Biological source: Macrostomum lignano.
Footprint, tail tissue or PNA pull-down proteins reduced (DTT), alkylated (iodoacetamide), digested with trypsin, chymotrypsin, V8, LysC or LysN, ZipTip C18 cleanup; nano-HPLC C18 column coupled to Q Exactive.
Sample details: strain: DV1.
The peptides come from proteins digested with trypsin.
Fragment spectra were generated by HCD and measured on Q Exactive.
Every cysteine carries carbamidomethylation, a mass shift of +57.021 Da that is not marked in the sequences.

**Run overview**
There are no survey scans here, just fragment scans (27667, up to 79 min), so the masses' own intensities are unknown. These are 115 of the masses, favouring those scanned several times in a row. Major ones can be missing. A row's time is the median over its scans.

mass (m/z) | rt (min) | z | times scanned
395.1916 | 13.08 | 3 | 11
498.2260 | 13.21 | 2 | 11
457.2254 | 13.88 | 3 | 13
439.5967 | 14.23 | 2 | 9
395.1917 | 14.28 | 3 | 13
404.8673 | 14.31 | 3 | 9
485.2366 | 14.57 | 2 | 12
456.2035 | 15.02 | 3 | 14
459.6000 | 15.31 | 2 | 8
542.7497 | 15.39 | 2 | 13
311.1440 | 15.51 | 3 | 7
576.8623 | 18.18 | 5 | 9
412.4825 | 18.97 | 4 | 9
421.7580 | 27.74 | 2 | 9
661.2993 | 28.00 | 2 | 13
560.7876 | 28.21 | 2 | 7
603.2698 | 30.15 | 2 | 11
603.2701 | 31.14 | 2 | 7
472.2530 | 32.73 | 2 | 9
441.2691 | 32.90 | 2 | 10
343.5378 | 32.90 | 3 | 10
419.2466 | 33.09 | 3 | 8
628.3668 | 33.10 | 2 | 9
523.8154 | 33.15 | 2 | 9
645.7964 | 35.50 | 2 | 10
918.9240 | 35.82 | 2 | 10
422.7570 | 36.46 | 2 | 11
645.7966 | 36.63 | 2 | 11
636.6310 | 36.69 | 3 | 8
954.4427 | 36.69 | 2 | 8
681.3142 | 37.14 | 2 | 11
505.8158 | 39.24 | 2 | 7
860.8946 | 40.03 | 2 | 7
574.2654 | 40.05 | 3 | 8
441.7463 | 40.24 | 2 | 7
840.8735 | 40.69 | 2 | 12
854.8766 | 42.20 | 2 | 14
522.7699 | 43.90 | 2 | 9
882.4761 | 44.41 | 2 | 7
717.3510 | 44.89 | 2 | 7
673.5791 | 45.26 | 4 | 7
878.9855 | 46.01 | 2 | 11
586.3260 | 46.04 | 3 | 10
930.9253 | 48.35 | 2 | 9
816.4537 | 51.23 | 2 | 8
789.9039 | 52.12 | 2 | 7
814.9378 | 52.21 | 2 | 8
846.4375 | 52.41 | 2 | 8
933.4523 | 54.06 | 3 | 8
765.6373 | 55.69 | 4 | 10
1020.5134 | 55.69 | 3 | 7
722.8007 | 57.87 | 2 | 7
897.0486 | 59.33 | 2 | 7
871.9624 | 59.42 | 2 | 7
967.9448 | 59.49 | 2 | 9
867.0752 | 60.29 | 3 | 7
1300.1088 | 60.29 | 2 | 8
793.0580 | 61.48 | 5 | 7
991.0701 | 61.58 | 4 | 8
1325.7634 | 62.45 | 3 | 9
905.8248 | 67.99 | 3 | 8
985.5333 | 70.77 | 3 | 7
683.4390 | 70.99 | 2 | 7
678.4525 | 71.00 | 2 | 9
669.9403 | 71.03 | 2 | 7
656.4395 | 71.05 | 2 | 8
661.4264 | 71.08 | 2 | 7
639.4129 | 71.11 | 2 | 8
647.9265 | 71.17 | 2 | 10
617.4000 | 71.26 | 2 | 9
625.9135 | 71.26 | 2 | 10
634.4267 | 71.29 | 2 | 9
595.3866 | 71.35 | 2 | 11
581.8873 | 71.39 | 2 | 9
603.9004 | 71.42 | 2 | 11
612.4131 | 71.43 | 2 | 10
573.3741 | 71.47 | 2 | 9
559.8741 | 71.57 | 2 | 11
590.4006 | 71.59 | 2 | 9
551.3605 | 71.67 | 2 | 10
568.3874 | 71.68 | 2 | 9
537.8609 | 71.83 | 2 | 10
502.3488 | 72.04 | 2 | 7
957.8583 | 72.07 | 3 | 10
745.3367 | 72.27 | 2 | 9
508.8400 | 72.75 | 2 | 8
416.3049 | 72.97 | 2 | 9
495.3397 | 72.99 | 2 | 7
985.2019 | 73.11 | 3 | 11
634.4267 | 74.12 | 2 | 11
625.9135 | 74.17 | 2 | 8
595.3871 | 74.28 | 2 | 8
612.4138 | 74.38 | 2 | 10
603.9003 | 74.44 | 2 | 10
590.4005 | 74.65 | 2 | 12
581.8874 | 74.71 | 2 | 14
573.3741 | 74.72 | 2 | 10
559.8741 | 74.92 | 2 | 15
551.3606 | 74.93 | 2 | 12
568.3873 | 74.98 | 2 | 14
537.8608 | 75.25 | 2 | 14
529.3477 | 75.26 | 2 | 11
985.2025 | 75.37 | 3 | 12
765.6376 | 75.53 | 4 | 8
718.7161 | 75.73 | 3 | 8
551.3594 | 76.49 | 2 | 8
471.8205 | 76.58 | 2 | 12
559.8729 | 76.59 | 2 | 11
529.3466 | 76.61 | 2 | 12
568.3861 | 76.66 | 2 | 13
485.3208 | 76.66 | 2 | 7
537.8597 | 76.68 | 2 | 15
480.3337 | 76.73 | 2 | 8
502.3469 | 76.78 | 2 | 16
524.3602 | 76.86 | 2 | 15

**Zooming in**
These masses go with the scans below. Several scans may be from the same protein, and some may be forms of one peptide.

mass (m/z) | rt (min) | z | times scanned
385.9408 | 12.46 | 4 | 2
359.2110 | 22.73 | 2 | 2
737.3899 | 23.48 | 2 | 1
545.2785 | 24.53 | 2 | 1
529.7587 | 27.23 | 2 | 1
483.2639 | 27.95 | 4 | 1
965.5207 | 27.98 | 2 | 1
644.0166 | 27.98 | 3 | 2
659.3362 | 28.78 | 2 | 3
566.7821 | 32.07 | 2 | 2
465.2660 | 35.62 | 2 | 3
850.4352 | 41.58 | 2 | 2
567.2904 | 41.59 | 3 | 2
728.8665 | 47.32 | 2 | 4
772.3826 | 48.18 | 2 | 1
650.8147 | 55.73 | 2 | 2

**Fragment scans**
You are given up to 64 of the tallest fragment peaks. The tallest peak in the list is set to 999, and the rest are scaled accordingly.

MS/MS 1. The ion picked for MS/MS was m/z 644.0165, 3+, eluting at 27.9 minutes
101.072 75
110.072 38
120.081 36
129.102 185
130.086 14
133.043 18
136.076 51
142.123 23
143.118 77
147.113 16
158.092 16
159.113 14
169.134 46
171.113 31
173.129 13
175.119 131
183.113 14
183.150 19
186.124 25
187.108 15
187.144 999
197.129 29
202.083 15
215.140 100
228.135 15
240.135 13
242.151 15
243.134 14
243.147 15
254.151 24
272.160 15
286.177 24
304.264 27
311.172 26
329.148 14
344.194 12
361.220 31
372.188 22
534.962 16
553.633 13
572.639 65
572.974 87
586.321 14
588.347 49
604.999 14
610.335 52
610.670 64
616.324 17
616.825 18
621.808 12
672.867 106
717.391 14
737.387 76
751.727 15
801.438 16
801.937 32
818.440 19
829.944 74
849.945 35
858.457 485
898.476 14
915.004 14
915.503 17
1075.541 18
Ranking:
#1 TLGGKEIRQETENISVR 99%
Ion assignments:
101.072	immonium Q
143.118	internal LG-CO
158.092	y1-NH3
159.113	internal SV-CO
171.113	internal LG
175.119	y1
186.124	internal GK
187.108	internal SV
187.144	a2
197.129	b2-H2O
215.140	b2
228.135	internal NI
243.134	internal EI
243.147	internal GGK
254.151	b3-H2O
272.160	b3
311.172	b4-H2O
344.194	y3-NH3
361.220	y3
372.188	internal GGKE
553.633	y14+++
572.639	y15+++
572.974	y15+++ isotope
586.321	b6
588.347	y5
610.335	y16+++
610.670	y16+++ isotope
616.324	y10++
616.825	y10++ isotope
672.867	y11++
717.391	y6
737.387	y12++
801.438	y13++
818.440	y7
829.944	y14++
849.945	y15-NH3++
858.457	y15++
915.004	y16++
915.503	y16++ isotope
1075.541	y9

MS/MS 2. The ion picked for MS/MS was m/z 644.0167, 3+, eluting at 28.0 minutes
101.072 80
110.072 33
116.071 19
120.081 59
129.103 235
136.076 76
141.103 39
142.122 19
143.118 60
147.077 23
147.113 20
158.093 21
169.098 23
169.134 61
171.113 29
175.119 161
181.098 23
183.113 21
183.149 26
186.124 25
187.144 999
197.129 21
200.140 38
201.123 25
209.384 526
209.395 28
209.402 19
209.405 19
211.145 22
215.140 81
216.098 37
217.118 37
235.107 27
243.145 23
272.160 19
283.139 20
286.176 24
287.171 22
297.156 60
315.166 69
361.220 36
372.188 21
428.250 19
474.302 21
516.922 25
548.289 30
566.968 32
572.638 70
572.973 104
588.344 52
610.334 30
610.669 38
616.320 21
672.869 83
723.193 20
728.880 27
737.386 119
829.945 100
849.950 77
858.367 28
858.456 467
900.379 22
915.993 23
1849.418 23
Same precursor as scan 1 and at about the same time. Recurring here: scan 1's y5, y10++, y11++, y12++, y14++, y15++, y15+++ and y16+++.
Ranking:
#1 TLGGKEIRQETENISVR 99%
Ion assignments:
101.072	immonium Q
143.118	internal LG-CO
158.093	y1-NH3
171.113	internal LG
175.119	y1
183.113	internal IS-H2O
186.124	internal GK
187.144	a2
197.129	b2-H2O
201.123	internal IS
215.140	b2
243.145	internal GGK
272.160	b3
297.156	internal GKE-H2O
315.166	internal GKE
361.220	y3
372.188	internal GGKE
428.250	b8++
474.302	y4
548.289	b10-NH3++
572.638	y15+++
572.973	y15+++ isotope
588.344	y5
610.334	y16+++
610.669	y16+++ isotope
616.320	y10++
672.869	y11++
728.880	b13++
737.386	y12++
829.945	y14++
849.950	y15-NH3++
858.456	y15++

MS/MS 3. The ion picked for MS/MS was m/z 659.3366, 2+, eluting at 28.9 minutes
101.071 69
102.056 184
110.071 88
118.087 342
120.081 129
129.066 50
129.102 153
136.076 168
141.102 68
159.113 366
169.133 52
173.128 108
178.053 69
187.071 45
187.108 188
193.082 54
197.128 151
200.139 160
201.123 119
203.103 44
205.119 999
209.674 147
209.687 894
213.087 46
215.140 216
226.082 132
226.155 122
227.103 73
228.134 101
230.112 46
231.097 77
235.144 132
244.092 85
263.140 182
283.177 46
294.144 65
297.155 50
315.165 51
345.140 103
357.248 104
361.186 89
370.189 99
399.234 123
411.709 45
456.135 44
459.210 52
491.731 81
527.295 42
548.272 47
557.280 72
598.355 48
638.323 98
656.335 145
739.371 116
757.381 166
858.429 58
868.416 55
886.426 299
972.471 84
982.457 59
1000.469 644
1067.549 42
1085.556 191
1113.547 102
Ranking:
#1 EIRQETENISV 99%
Ion assignments:
101.071	immonium Q
102.056	a1
118.087	y1
173.128	internal IS-CO
187.108	y2-H2O
200.139	internal NI-CO
201.123	internal IS
203.103	internal ET-CO
205.119	y2
213.087	internal ET-H2O
215.140	a2
226.082	internal EN-H2O
228.134	internal NI
231.097	internal ET
244.092	internal EN
297.155	internal NIS-H2O
315.165	internal NIS
345.140	internal TEN
370.189	b6-H2O++
399.234	b3
491.731	b8-H2O++
527.295	b4
548.272	b9-H2O++
557.280	b9++
638.323	b5-H2O
656.335	b5
739.371	b6-H2O
757.381	b6
858.429	a7
868.416	b7-H2O
886.426	b7
972.471	a8
982.457	b8-H2O
1000.469	b8
1085.556	a9
1113.547	b9

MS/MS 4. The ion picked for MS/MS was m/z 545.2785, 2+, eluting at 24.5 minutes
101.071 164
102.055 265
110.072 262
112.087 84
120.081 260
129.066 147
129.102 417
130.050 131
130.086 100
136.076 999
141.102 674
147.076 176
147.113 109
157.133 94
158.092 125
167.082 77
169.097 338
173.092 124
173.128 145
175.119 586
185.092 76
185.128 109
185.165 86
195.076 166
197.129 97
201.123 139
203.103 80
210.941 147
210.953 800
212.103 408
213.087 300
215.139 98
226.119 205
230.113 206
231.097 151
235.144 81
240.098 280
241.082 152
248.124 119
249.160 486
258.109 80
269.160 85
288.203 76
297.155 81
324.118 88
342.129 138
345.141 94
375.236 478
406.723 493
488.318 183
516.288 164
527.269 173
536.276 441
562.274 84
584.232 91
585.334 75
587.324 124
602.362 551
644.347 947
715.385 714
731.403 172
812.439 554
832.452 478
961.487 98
Ranking:
#1 QETENISIR 99%
Ion assignments:
101.071	a1
102.055	immonium E
112.087	immonium R-NH3
158.092	y1-NH3
175.119	y1
230.113	a2
240.098	b2-H2O
241.082	b2-NH3
258.109	b2
288.203	y2
342.129	b3-NH3
345.141	internal TEN
375.236	y3
488.318	y4
536.276	precursor-H2O++
584.232	b5-H2O
585.334	y5-NH3
602.362	y5
731.403	y6
832.452	y7
961.487	y8

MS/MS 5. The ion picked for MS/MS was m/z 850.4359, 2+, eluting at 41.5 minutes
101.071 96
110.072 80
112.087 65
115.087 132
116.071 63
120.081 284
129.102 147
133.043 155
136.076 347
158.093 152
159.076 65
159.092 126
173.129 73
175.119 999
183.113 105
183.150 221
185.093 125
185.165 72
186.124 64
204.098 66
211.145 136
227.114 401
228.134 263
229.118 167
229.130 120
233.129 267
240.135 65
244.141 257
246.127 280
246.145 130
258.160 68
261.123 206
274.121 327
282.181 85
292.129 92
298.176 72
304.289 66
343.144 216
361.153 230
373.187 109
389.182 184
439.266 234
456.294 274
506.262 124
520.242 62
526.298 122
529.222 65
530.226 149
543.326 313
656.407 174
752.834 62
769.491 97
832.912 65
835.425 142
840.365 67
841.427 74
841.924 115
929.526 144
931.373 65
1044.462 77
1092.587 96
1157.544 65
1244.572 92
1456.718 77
Ranking:
#1 SRGSGYYCLLSPLAR 99%
Ion assignments:
112.087	immonium R-NH3
133.043	immonium C(cam)
136.076	immonium Y
158.093	y1-NH3
175.119	y1
183.150	internal PL-CO
185.093	internal SP
211.145	internal PL
227.114	b2-NH3
229.130	y2-NH3
244.141	b2
246.127	internal CL-CO
274.121	internal CL
282.181	internal PLA
298.176	internal LSP
439.266	y4-NH3
456.294	y4
526.298	y5-NH3
543.326	y5
656.407	y6
769.491	y7
841.427	precursor-H2O++
841.924	precursor-NH3++
929.526	y8
931.373	b8
1044.462	b9
1092.587	y9
1157.544	b10
1244.572	b11
1456.718	y13

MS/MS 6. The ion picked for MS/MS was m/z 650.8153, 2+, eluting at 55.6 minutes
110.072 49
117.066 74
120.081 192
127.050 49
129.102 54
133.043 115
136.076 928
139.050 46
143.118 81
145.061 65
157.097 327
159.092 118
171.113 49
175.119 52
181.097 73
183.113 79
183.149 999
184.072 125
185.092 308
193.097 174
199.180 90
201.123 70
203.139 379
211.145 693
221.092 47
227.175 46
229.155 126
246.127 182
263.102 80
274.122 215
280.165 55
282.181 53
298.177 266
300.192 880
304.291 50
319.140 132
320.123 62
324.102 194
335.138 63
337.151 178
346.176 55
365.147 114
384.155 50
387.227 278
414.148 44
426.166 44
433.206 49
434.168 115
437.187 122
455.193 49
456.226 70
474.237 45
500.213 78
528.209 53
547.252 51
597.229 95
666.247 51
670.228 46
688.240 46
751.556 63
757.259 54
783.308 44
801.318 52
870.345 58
Ranking:
#1 GSGYYCLLSPLA 99%
Ion assignments:
117.066	a2
127.050	b2-H2O
133.043	immonium C(cam)
136.076	immonium Y
145.061	b2
184.072	b3-H2O
203.139	y2
280.165	internal LSP-H2O
282.181	y3-H2O
298.177	internal LSP
300.192	y3
337.151	a4
365.147	b4
384.155	internal GYY
387.227	y4
437.187	internal YCL
474.237	internal CLLS
500.213	a5
528.209	b5
670.228	b6-H2O
688.240	b6
783.308	b7-H2O
801.318	b7

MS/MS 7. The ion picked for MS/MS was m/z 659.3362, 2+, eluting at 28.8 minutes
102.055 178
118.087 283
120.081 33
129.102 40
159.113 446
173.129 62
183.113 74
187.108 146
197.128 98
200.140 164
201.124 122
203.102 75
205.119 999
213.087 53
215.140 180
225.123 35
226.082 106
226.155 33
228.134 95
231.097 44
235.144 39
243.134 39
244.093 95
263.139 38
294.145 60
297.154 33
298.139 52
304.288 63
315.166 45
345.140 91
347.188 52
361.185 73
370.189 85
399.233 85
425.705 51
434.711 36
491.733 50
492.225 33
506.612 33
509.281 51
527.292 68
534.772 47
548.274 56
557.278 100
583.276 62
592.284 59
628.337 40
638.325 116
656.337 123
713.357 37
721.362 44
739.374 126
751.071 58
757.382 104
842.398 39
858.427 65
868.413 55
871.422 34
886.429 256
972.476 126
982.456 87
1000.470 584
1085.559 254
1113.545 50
The same precursor as scan 3 and at about the same time. Shared peaks include that scan's b5, b6, b7, b8, b9, b9++, y1 and y2.
Ranking:
#1 EIRQETENISV 99%
Ion assignments:
102.055	a1
118.087	y1
173.129	internal IS-CO
183.113	internal IS-H2O
187.108	y2-H2O
200.140	internal NI-CO
201.124	internal IS
203.102	internal ET-CO
205.119	y2
213.087	internal ET-H2O
215.140	a2
225.123	b2-H2O
226.082	internal EN-H2O
228.134	internal NI
231.097	internal ET
243.134	b2
244.093	internal EN
297.154	internal NIS-H2O
315.166	internal NIS
345.140	internal TEN
370.189	b6-H2O++
399.233	b3
434.711	b7-H2O++
491.733	b8-H2O++
492.225	b8-NH3++
509.281	b4-H2O
527.292	b4
548.274	b9-H2O++
557.278	b9++
592.284	b10-NH3++
628.337	a5
638.325	b5-H2O
656.337	b5
739.374	b6-H2O
757.382	b6
858.427	a7
868.413	b7-H2O
886.429	b7
972.476	a8
982.456	b8-H2O
1000.470	b8
1085.559	a9
1113.545	b9

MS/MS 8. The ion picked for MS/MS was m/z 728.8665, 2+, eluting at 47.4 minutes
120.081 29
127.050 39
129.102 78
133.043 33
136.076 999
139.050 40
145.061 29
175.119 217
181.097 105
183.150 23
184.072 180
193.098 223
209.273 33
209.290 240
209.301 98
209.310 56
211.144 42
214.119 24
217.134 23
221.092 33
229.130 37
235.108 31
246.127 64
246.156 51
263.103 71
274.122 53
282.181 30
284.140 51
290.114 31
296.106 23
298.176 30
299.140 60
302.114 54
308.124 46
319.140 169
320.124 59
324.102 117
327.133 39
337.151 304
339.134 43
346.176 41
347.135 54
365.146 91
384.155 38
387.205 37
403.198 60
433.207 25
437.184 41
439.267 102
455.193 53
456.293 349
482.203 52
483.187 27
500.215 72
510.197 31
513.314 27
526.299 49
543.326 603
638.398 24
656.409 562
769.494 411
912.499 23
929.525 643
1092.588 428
Relative to scan 6, the neutral mass is about 156.10 Da heavier. Recurring here: that scan's b2 and b4. Moved by the same mass: that scan's y3 to 456.293 (y4 here), y4 to 543.326 (y5 here).
Ranking:
#1 GSGYYCLLSPLAR 99%
Ion assignments:
127.050	b2-H2O
133.043	immonium C(cam)
136.076	immonium Y
145.061	b2
175.119	y1
183.150	internal PL-CO
184.072	b3-H2O
193.098	internal GY-CO
211.144	internal PL
221.092	internal GY
229.130	y2-NH3
246.127	internal CL-CO
246.156	y2
274.122	internal CL
282.181	internal PLA
290.114	internal SGY-H2O
296.106	internal YC-CO
298.176	internal LSP
299.140	internal YY-CO
308.124	internal SGY
324.102	internal YC
327.133	internal YY
337.151	a4
347.135	b4-H2O
365.146	b4
384.155	internal GYY
387.205	internal CLL
437.184	internal YCL
439.267	y4-NH3
456.293	y4
510.197	b5-H2O
526.299	y5-NH3
543.326	y5
638.398	y6-H2O
656.409	y6
769.494	y7
912.499	y8-NH3
929.525	y8
1092.588	y9

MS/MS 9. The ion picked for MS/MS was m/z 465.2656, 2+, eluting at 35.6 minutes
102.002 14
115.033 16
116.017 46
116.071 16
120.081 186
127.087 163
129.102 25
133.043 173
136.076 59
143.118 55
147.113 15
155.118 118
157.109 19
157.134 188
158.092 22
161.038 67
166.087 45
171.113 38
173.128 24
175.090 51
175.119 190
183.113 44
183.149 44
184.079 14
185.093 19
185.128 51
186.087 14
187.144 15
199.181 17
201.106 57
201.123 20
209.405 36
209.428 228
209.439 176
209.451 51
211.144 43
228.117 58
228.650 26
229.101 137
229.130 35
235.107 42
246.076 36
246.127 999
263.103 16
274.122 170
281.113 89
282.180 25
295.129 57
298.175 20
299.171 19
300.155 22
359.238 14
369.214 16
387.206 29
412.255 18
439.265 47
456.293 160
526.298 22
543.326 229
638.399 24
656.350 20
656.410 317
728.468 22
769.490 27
Compared with scan 8, the neutral mass is about 527.20 Da lighter. Recurring here: that scan's y1, y4, y5, y6 and y7.
Ranking:
#1 CLLSPLAR 99%
Ion assignments:
133.043	a1
157.109	y1-H2O
157.134	internal LA-CO
158.092	y1-NH3
173.128	internal LS-CO
175.119	y1
183.113	internal LS-H2O
183.149	internal PL-CO
185.093	internal SP
185.128	internal LA
201.123	internal LS
211.144	internal PL
228.650	y4++
229.130	y2-NH3
246.127	a2
274.122	b2
282.180	internal PLA
298.175	internal LSP
359.238	y3
369.214	internal SPLA
387.206	b3
439.265	y4-NH3
456.293	y4
526.298	y5-NH3
543.326	y5
638.399	y6-H2O
656.410	y6
769.490	y7

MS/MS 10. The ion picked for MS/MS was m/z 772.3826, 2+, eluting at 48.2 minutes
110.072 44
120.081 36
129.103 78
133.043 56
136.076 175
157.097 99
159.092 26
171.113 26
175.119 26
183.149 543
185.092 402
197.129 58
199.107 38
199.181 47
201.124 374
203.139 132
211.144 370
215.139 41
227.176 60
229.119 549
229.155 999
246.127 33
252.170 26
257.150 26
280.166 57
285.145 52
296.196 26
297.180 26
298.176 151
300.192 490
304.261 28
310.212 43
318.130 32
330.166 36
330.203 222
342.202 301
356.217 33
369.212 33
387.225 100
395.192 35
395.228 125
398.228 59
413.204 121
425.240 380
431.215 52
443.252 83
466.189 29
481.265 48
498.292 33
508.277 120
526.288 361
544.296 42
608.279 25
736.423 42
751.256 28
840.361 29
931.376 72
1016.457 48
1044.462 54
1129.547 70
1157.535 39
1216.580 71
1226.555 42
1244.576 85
Relative to scan 5, this peptide measures about 156.11 Da lighter. Recurring here: scan 5's b8, b9, b10 and b11. Shifted by that mass: that scan's y4 to 300.192 (y3 here), y5 to 387.225 (y4 here).
Ranking:
#1 SRGSGYYCLLSPLA 85%
Ion assignments:
133.043	immonium C(cam)
136.076	immonium Y
203.139	y2
300.192	y3
369.212	y4-H2O
387.225	y4
466.189	b8++
608.279	b6
931.376	b8
1044.462	b9
1129.547	a10
1157.535	b10
1216.580	a11
1226.555	b11-H2O
1244.576	b11

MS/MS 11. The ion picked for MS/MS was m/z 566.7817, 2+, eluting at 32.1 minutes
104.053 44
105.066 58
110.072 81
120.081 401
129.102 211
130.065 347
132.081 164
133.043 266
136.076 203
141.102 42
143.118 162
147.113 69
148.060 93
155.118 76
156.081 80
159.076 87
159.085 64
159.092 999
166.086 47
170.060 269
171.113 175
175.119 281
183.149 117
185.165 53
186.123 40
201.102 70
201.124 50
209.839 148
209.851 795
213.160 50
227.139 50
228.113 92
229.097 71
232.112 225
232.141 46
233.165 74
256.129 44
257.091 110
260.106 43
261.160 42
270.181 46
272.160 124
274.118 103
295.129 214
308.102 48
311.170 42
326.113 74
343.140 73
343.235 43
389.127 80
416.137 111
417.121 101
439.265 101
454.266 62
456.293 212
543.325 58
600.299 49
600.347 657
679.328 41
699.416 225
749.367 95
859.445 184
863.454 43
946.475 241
Ranking:
#1 WSCVGSPLAR 99%
Ion assignments:
133.043	immonium C(cam)
159.092	immonium W
175.119	y1
274.118	b2
416.137	b3-H2O
439.265	y4-NH3
456.293	y4
543.325	y5
600.347	y6
699.416	y7
859.445	y8
946.475	y9

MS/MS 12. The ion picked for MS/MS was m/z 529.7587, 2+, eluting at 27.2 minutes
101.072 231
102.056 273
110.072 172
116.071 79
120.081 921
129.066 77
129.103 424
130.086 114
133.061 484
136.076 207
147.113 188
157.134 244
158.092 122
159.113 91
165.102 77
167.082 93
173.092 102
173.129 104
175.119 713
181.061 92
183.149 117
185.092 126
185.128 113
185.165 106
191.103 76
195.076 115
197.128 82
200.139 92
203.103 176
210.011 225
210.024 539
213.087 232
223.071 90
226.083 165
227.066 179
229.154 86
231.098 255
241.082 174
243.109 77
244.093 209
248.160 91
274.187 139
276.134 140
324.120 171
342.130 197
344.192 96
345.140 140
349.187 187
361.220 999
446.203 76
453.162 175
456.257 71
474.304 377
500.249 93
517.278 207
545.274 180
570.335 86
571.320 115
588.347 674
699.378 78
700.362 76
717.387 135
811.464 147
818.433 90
Compared with scan 1, this peptide measures about 871.52 Da lighter. Recurring here: scan 1's y1, y3, y5, y6 and y7.
Ranking:
#1 [Gln->pyro-Glu]-QETENISVR 99%
Ion assignments:
101.072	immonium Q
102.056	immonium E
158.092	y1-NH3
175.119	y1
213.087	a2
223.071	b2-H2O
241.082	b2
274.187	y2
324.120	b3-H2O
342.130	b3
344.192	y3-NH3
345.140	internal TEN
361.220	y3
453.162	b4-H2O
474.304	y4
570.335	y5-H2O
571.320	y5-NH3
588.347	y5
699.378	y6-H2O
700.362	y6-NH3
717.387	y6
818.433	y7

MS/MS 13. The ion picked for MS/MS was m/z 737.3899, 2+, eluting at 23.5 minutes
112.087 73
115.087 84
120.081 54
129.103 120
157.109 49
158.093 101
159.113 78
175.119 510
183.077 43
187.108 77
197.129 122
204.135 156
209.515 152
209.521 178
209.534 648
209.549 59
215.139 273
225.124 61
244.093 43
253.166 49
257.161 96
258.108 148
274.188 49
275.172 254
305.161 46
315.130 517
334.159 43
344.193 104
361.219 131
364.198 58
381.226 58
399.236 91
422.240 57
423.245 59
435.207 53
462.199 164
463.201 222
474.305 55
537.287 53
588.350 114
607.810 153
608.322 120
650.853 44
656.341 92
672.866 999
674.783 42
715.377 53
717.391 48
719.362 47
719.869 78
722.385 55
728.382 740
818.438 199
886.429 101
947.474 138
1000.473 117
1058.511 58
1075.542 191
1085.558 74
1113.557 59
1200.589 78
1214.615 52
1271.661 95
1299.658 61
Compared with scan 3, the neutral mass is about 156.11 Da heavier. Shared peaks include that scan's b3, b5, b7, b8 and b9. Shifted by that mass: scan 3's y1 to 274.188 (y2 here), y2 to 361.219 (y3 here).
Ranking:
#1 EIRQETENISVR 99%
Ion assignments:
112.087	immonium R-NH3
157.109	y1-H2O
158.093	y1-NH3
159.113	internal SV-CO
175.119	y1
187.108	internal SV
215.139	a2
225.124	b2-H2O
244.093	internal EN
257.161	y2-NH3
258.108	internal QE
274.188	y2
344.193	y3-NH3
361.219	y3
381.226	b3-H2O
399.236	b3
435.207	b7-NH3++
474.305	y4
588.350	y5
607.810	y10-NH3++
656.341	b5
672.866	y11++
717.391	y6
728.382	precursor-H2O++
818.438	y7
886.429	b7
947.474	y8
1000.473	b8
1058.511	y9-NH3
1075.542	y9
1085.558	a9
1113.557	b9
1200.589	b10
1214.615	y10-NH3
1271.661	a11
1299.658	b11

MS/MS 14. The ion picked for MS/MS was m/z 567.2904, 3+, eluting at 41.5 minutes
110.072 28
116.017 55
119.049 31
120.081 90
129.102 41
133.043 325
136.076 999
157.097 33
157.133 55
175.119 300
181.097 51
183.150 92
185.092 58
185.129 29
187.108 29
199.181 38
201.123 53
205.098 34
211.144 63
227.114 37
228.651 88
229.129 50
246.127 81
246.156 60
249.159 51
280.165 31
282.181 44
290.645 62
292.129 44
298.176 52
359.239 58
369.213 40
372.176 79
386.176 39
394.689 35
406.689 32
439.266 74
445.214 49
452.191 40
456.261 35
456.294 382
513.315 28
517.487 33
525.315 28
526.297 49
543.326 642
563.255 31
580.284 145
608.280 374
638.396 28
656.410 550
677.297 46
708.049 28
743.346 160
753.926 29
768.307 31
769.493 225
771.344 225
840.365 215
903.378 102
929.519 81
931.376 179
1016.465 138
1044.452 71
The same neutral mass as scan 5, in a different charge state and at about the same time. Recurring here: scan 5's b8, b9, y1, y4, y5, y6, y7 and y8.
Ranking:
#1 SRGSGYYCLLSPLAR 99%
Ion assignments:
133.043	immonium C(cam)
136.076	immonium Y
157.097	internal SP-CO
157.133	internal LA-CO
175.119	y1
183.150	internal PL-CO
185.092	internal SP
185.129	internal LA
201.123	internal LS
211.144	internal PL
227.114	b2-NH3
228.651	y4++
229.129	y2-NH3
246.156	y2
280.165	internal LSP-H2O
282.181	internal PLA
298.176	internal LSP
359.239	y3
369.213	internal SPLA
386.176	b7++
439.266	y4-NH3
445.214	b5
456.261	y8-H2O++
456.294	y4
525.315	y5-H2O
526.297	y5-NH3
543.326	y5
580.284	a6
608.280	b6
638.396	y6-H2O
656.410	y6
743.346	a7
769.493	y7
771.344	b7
903.378	a8
929.519	y8
931.376	b8
1016.465	a9
1044.452	b9

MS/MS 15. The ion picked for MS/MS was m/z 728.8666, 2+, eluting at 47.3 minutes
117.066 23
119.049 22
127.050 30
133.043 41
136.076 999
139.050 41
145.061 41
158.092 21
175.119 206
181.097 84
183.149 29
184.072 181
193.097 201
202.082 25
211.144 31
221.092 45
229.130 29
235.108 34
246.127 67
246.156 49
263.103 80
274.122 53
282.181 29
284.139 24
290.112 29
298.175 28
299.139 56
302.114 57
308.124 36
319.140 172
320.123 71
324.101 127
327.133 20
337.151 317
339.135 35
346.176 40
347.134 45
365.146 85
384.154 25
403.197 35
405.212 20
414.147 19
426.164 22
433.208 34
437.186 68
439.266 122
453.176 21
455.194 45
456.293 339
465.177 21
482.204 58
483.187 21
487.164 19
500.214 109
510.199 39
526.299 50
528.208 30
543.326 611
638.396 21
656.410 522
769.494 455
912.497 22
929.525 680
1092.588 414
Same precursor as scan 8 and at about the same time. Shared peaks include scan 8's y1, y2, y4, y5, y6, y7, y8 and y9.
Ranking:
#1 GSGYYCLLSPLAR 99%
Ion assignments:
117.066	a2
127.050	b2-H2O
133.043	immonium C(cam)
136.076	immonium Y
145.061	b2
158.092	y1-NH3
175.119	y1
183.149	internal PL-CO
184.072	b3-H2O
193.097	internal GY-CO
202.082	b3
211.144	internal PL
221.092	internal GY
229.130	y2-NH3
246.127	internal CL-CO
246.156	y2
274.122	internal CL
282.181	internal PLA
290.112	internal SGY-H2O
298.175	internal LSP
299.139	internal YY-CO
308.124	internal SGY
324.101	internal YC
327.133	internal YY
337.151	a4
347.134	b4-H2O
365.146	b4
384.154	internal GYY
437.186	internal YCL
439.266	y4-NH3
456.293	y4
487.164	internal YYC
500.214	a5
510.199	b5-H2O
526.299	y5-NH3
528.208	b5
543.326	y5
638.396	y6-H2O
656.410	y6
769.494	y7
912.497	y8-NH3
929.525	y8
1092.588	y9

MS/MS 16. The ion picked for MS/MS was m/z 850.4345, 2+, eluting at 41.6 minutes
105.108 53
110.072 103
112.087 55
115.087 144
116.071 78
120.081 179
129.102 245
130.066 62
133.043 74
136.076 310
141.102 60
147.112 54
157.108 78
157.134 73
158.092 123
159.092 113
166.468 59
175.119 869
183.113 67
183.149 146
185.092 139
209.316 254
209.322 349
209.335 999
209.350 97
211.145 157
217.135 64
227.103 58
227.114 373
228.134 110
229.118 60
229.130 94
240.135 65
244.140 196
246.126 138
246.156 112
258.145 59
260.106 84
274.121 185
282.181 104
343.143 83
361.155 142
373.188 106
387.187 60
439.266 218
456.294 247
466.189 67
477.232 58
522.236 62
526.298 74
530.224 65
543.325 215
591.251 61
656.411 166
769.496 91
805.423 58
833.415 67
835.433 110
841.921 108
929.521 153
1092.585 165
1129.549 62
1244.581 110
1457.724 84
Same precursor as scan 5 and at about the same time. Shared peaks include scan 5's b11, y1, y4, y5, y6, y7, y8 and y9.
Ranking:
#1 SRGSGYYCLLSPLAR 99%
Ion assignments:
112.087	immonium R-NH3
133.043	immonium C(cam)
136.076	immonium Y
157.108	y1-H2O
158.092	y1-NH3
175.119	y1
183.149	internal PL-CO
185.092	internal SP
211.145	internal PL
227.114	b2-NH3
229.130	y2-NH3
244.140	b2
246.126	internal CL-CO
246.156	y2
274.121	internal CL
282.181	internal PLA
439.266	y4-NH3
456.294	y4
466.189	b8++
526.298	y5-NH3
543.325	y5
591.251	b6-NH3
656.411	y6
769.496	y7
841.921	precursor-NH3++
929.521	y8
1092.585	y9
1244.581	b11

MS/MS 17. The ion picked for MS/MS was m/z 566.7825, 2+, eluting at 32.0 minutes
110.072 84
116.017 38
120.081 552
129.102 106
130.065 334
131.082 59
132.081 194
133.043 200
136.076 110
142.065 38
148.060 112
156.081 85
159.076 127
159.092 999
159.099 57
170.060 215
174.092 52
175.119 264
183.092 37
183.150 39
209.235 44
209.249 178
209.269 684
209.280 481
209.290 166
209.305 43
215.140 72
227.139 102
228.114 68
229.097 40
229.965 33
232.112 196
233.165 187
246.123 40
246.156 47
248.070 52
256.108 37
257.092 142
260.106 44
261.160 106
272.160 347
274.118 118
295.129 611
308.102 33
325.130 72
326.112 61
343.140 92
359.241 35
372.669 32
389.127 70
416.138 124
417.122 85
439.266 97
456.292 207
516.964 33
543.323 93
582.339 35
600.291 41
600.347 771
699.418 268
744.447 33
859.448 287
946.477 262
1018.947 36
Same precursor as scan 11 and at about the same time. The peaks in common include scan 11's b2, y1, y4, y5, y6, y7, y8 and y9.
Ranking:
#1 WSCVGSPLAR 99%
Ion assignments:
133.043	immonium C(cam)
159.092	immonium W
175.119	y1
246.123	a2
246.156	y2
256.108	b2-H2O
274.118	b2
359.241	y3
416.138	b3-H2O
439.266	y4-NH3
456.292	y4
543.323	y5
582.339	y6-H2O
600.347	y6
699.418	y7
859.448	y8
946.477	y9

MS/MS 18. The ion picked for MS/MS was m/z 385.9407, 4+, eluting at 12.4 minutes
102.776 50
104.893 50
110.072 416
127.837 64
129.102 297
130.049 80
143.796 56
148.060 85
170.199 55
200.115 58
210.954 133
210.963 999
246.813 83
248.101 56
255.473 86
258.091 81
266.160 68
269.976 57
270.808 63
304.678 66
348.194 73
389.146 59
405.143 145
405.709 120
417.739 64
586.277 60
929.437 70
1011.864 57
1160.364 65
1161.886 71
Ranking:
#1 HKVDKSDPTKPCE 90%
Ion assignments:
110.072	immonium H
130.049	y1-H2O
148.060	y1
266.160	b2
270.808	b7+++
304.678	b5++
348.194	b6++
405.143	y3
405.709	b7++

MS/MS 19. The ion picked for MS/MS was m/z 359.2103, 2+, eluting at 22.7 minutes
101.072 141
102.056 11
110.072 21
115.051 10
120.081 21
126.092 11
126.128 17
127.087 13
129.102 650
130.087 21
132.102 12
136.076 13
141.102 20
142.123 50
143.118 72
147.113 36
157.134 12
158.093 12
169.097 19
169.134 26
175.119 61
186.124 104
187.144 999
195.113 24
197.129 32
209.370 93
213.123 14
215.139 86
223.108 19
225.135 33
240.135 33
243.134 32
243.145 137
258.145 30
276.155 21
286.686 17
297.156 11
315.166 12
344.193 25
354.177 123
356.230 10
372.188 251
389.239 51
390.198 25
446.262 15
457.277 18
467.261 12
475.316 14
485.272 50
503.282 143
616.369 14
Ranking:
#1 TLGGKEI 99%
Ion assignments:
102.056	immonium E
132.102	y1
187.144	a2
197.129	b2-H2O
215.139	b2
243.134	y2-H2O
243.145	internal GGK
297.156	internal GKE-H2O
315.166	internal GKE
356.230	internal LGGK
372.188	internal GGKE
389.239	y3
446.262	y4
457.277	b5
485.272	y5-H2O
503.282	y5
616.369	y6

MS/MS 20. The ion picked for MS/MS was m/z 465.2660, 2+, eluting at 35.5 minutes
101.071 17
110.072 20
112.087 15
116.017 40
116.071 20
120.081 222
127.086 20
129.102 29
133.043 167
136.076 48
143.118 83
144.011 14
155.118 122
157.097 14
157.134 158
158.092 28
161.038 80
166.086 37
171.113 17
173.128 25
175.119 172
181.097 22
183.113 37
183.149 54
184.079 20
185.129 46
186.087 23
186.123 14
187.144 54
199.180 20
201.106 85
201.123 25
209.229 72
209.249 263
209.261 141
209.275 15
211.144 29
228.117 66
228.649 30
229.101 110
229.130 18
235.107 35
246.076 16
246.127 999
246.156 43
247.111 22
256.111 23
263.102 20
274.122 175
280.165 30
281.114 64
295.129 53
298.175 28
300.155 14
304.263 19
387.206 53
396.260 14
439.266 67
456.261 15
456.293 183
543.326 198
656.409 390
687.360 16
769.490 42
The same precursor as scan 9 and at about the same time. The peaks in common include scan 9's b2, b3, y1, y4, y4++, y5, y6 and y7.
Ranking:
#1 CLLSPLAR 99%
Ion assignments:
112.087	immonium R-NH3
133.043	a1
157.134	internal LA-CO
158.092	y1-NH3
173.128	internal LS-CO
175.119	y1
183.113	internal LS-H2O
183.149	internal PL-CO
185.129	internal LA
201.123	internal LS
211.144	internal PL
228.649	y4++
229.130	y2-NH3
246.127	a2
246.156	y2
256.111	b2-H2O
274.122	b2
280.165	internal LSP-H2O
298.175	internal LSP
387.206	b3
439.266	y4-NH3
456.261	precursor-H2O++
456.293	y4
543.326	y5
656.409	y6
769.490	y7

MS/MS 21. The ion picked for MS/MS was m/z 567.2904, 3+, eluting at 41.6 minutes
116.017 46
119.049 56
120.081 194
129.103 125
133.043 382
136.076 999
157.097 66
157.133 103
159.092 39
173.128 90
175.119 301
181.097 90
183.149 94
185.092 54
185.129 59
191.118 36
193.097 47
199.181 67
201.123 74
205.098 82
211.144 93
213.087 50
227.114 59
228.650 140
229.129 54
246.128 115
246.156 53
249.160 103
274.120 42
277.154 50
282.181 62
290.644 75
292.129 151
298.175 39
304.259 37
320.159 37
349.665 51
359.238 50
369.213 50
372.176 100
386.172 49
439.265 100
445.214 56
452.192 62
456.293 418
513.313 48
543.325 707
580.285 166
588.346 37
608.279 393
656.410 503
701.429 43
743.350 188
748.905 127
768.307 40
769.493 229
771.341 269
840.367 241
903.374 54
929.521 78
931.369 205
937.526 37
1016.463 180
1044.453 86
Same precursor as scan 14 and at about the same time. Shared peaks include scan 14's y2, y3, y4, y4++, y5, y6, y7 and y8.
Ranking:
#1 SRGSGYYCLLSPLAR 99%
Ion assignments:
133.043	immonium C(cam)
136.076	immonium Y
157.097	internal SP-CO
157.133	internal LA-CO
173.128	internal LS-CO
175.119	y1
183.149	internal PL-CO
185.092	internal SP
185.129	internal LA
201.123	internal LS
211.144	internal PL
227.114	b2-NH3
228.650	y4++
229.129	y2-NH3
246.128	internal CL-CO
246.156	y2
274.120	internal CL
282.181	internal PLA
298.175	internal LSP
359.238	y3
369.213	internal SPLA
386.172	b7++
439.265	y4-NH3
445.214	b5
456.293	y4
543.325	y5
580.285	a6
608.279	b6
656.410	y6
743.350	a7
769.493	y7
771.341	b7
903.374	a8
929.521	y8
931.369	b8
1016.463	a9
1044.453	b9

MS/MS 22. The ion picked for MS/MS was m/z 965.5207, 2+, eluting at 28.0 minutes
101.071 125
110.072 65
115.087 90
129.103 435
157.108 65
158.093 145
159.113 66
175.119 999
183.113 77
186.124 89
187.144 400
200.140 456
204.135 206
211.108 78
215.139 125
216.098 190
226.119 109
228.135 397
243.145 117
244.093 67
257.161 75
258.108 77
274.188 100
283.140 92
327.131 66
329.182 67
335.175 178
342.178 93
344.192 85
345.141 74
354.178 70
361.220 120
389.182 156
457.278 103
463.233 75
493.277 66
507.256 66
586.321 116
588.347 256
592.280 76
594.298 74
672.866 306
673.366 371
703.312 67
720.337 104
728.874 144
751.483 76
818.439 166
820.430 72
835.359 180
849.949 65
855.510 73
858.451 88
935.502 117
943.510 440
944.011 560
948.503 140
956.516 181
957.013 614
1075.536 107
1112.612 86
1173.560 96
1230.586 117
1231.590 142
The same neutral mass as scan 1, in a different charge state and at about the same time. The peaks in common include that scan's b6, y1, y3, y5, y7, y9, y11++ and y15++.
Ranking:
#1 TLGGKEIRQETENISVR 99%
Ion assignments:
101.071	immonium Q
157.108	y1-H2O
158.093	y1-NH3
175.119	y1
186.124	internal GK
187.144	a2
200.140	internal NI-CO
215.139	b2
216.098	internal EN-CO
228.135	internal NI
243.145	internal GGK
244.093	internal EN
257.161	y2-NH3
258.108	internal QE
274.188	y2
327.131	internal TEN-H2O
329.182	b4
344.192	y3-NH3
345.141	internal TEN
361.220	y3
457.278	b5
586.321	b6
588.347	y5
672.866	y11++
673.366	y11++ isotope
728.874	b13++
818.439	y7
849.949	y15-NH3++
855.510	b8
858.451	y15++
956.516	precursor-H2O++
957.013	precursor-NH3++
1075.536	y9
1112.612	b10

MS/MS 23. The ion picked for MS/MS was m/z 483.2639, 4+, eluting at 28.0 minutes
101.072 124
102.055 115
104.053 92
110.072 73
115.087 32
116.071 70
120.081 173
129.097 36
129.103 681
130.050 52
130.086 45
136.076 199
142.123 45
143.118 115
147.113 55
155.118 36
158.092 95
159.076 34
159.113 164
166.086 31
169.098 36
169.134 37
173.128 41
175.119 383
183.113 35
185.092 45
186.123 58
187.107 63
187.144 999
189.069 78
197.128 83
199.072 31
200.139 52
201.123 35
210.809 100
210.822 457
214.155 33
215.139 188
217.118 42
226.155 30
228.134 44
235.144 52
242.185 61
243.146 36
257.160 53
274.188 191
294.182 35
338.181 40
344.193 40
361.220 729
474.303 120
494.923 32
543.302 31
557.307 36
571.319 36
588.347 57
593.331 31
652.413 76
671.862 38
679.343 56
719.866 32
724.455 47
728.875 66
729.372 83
The same neutral mass as scan 22, at another charge and at about the same time. The peaks in common include that scan's b2, b13++, y1, y2, y3 and y5.
Ranking:
#1 TLGGKEIRQETENISVR 90%
Ion assignments:
101.072	immonium Q
102.055	immonium E
158.092	y1-NH3
159.113	internal SV-CO
169.098	internal SV-H2O
173.128	internal IS-CO
175.119	y1
183.113	internal IS-H2O
186.123	internal GK
187.107	internal SV
187.144	a2
197.128	b2-H2O
200.139	internal NI-CO
201.123	internal IS
215.139	b2
228.134	internal NI
243.146	internal GGK
257.160	y2-NH3
274.188	y2
344.193	y3-NH3
361.220	y3
474.303	y4
571.319	y5-NH3
588.347	y5
719.866	b13-H2O++
728.875	b13++
729.372	b13++ isotope

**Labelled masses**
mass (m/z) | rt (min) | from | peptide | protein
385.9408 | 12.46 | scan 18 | HKVDKSDPTKPCE | a variant or close relative of Uncharacterized protein (A0A267EEH9)
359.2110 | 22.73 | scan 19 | TLGGKEI | Uncharacterized protein (A0A267EEH9)
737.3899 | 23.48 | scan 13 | EIRQETENISVR | Uncharacterized protein (A0A267EEH9)
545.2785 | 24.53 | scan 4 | QETENISIR | a variant or close relative of Uncharacterized protein (A0A267EEH9)
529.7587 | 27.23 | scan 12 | [Gln->pyro-Glu]-QETENISVR | Uncharacterized protein (A0A267EEH9)
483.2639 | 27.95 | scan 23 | TLGGKEIRQETENISVR | Uncharacterized protein (A0A267EEH9)
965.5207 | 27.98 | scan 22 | TLGGKEIRQETENISVR | Uncharacterized protein (A0A267EEH9)
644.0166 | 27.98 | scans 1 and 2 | TLGGKEIRQETENISVR | Uncharacterized protein (A0A267EEH9)
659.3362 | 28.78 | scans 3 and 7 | EIRQETENISV | Uncharacterized protein (A0A267EEH9)
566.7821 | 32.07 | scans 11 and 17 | WSCVGSPLAR | a variant or close relative of Uncharacterized protein (A0A267EEH9)
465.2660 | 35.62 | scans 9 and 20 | CLLSPLAR | a variant or close relative of Uncharacterized protein (A0A267EEH9)
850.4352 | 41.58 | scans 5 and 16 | SRGSGYYCLLSPLAR | a variant or close relative of Uncharacterized protein (A0A267EEH9)
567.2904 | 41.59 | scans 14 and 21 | SRGSGYYCLLSPLAR | a variant or close relative of Uncharacterized protein (A0A267EEH9)
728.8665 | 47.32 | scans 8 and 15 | GSGYYCLLSPLAR | a variant or close relative of Uncharacterized protein (A0A267EEH9)
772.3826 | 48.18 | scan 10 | SRGSGYYCLLSPLA | a variant or close relative of Uncharacterized protein (A0A267EEH9)
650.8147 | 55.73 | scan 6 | GSGYYCLLSPLA | a variant or close relative of Uncharacterized protein (A0A267EEH9)

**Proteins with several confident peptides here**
- Scans 1, 2, 3, 4, 5, 6, 7, 8, 9, 10, 11, 12, 13, 14, 15, 16, 17, 18, 19, 20, 21, 22 and 23: 13 peptides of Uncharacterized protein (BOX15_Mlig017599g1, A0A267EEH9) or of its close relatives.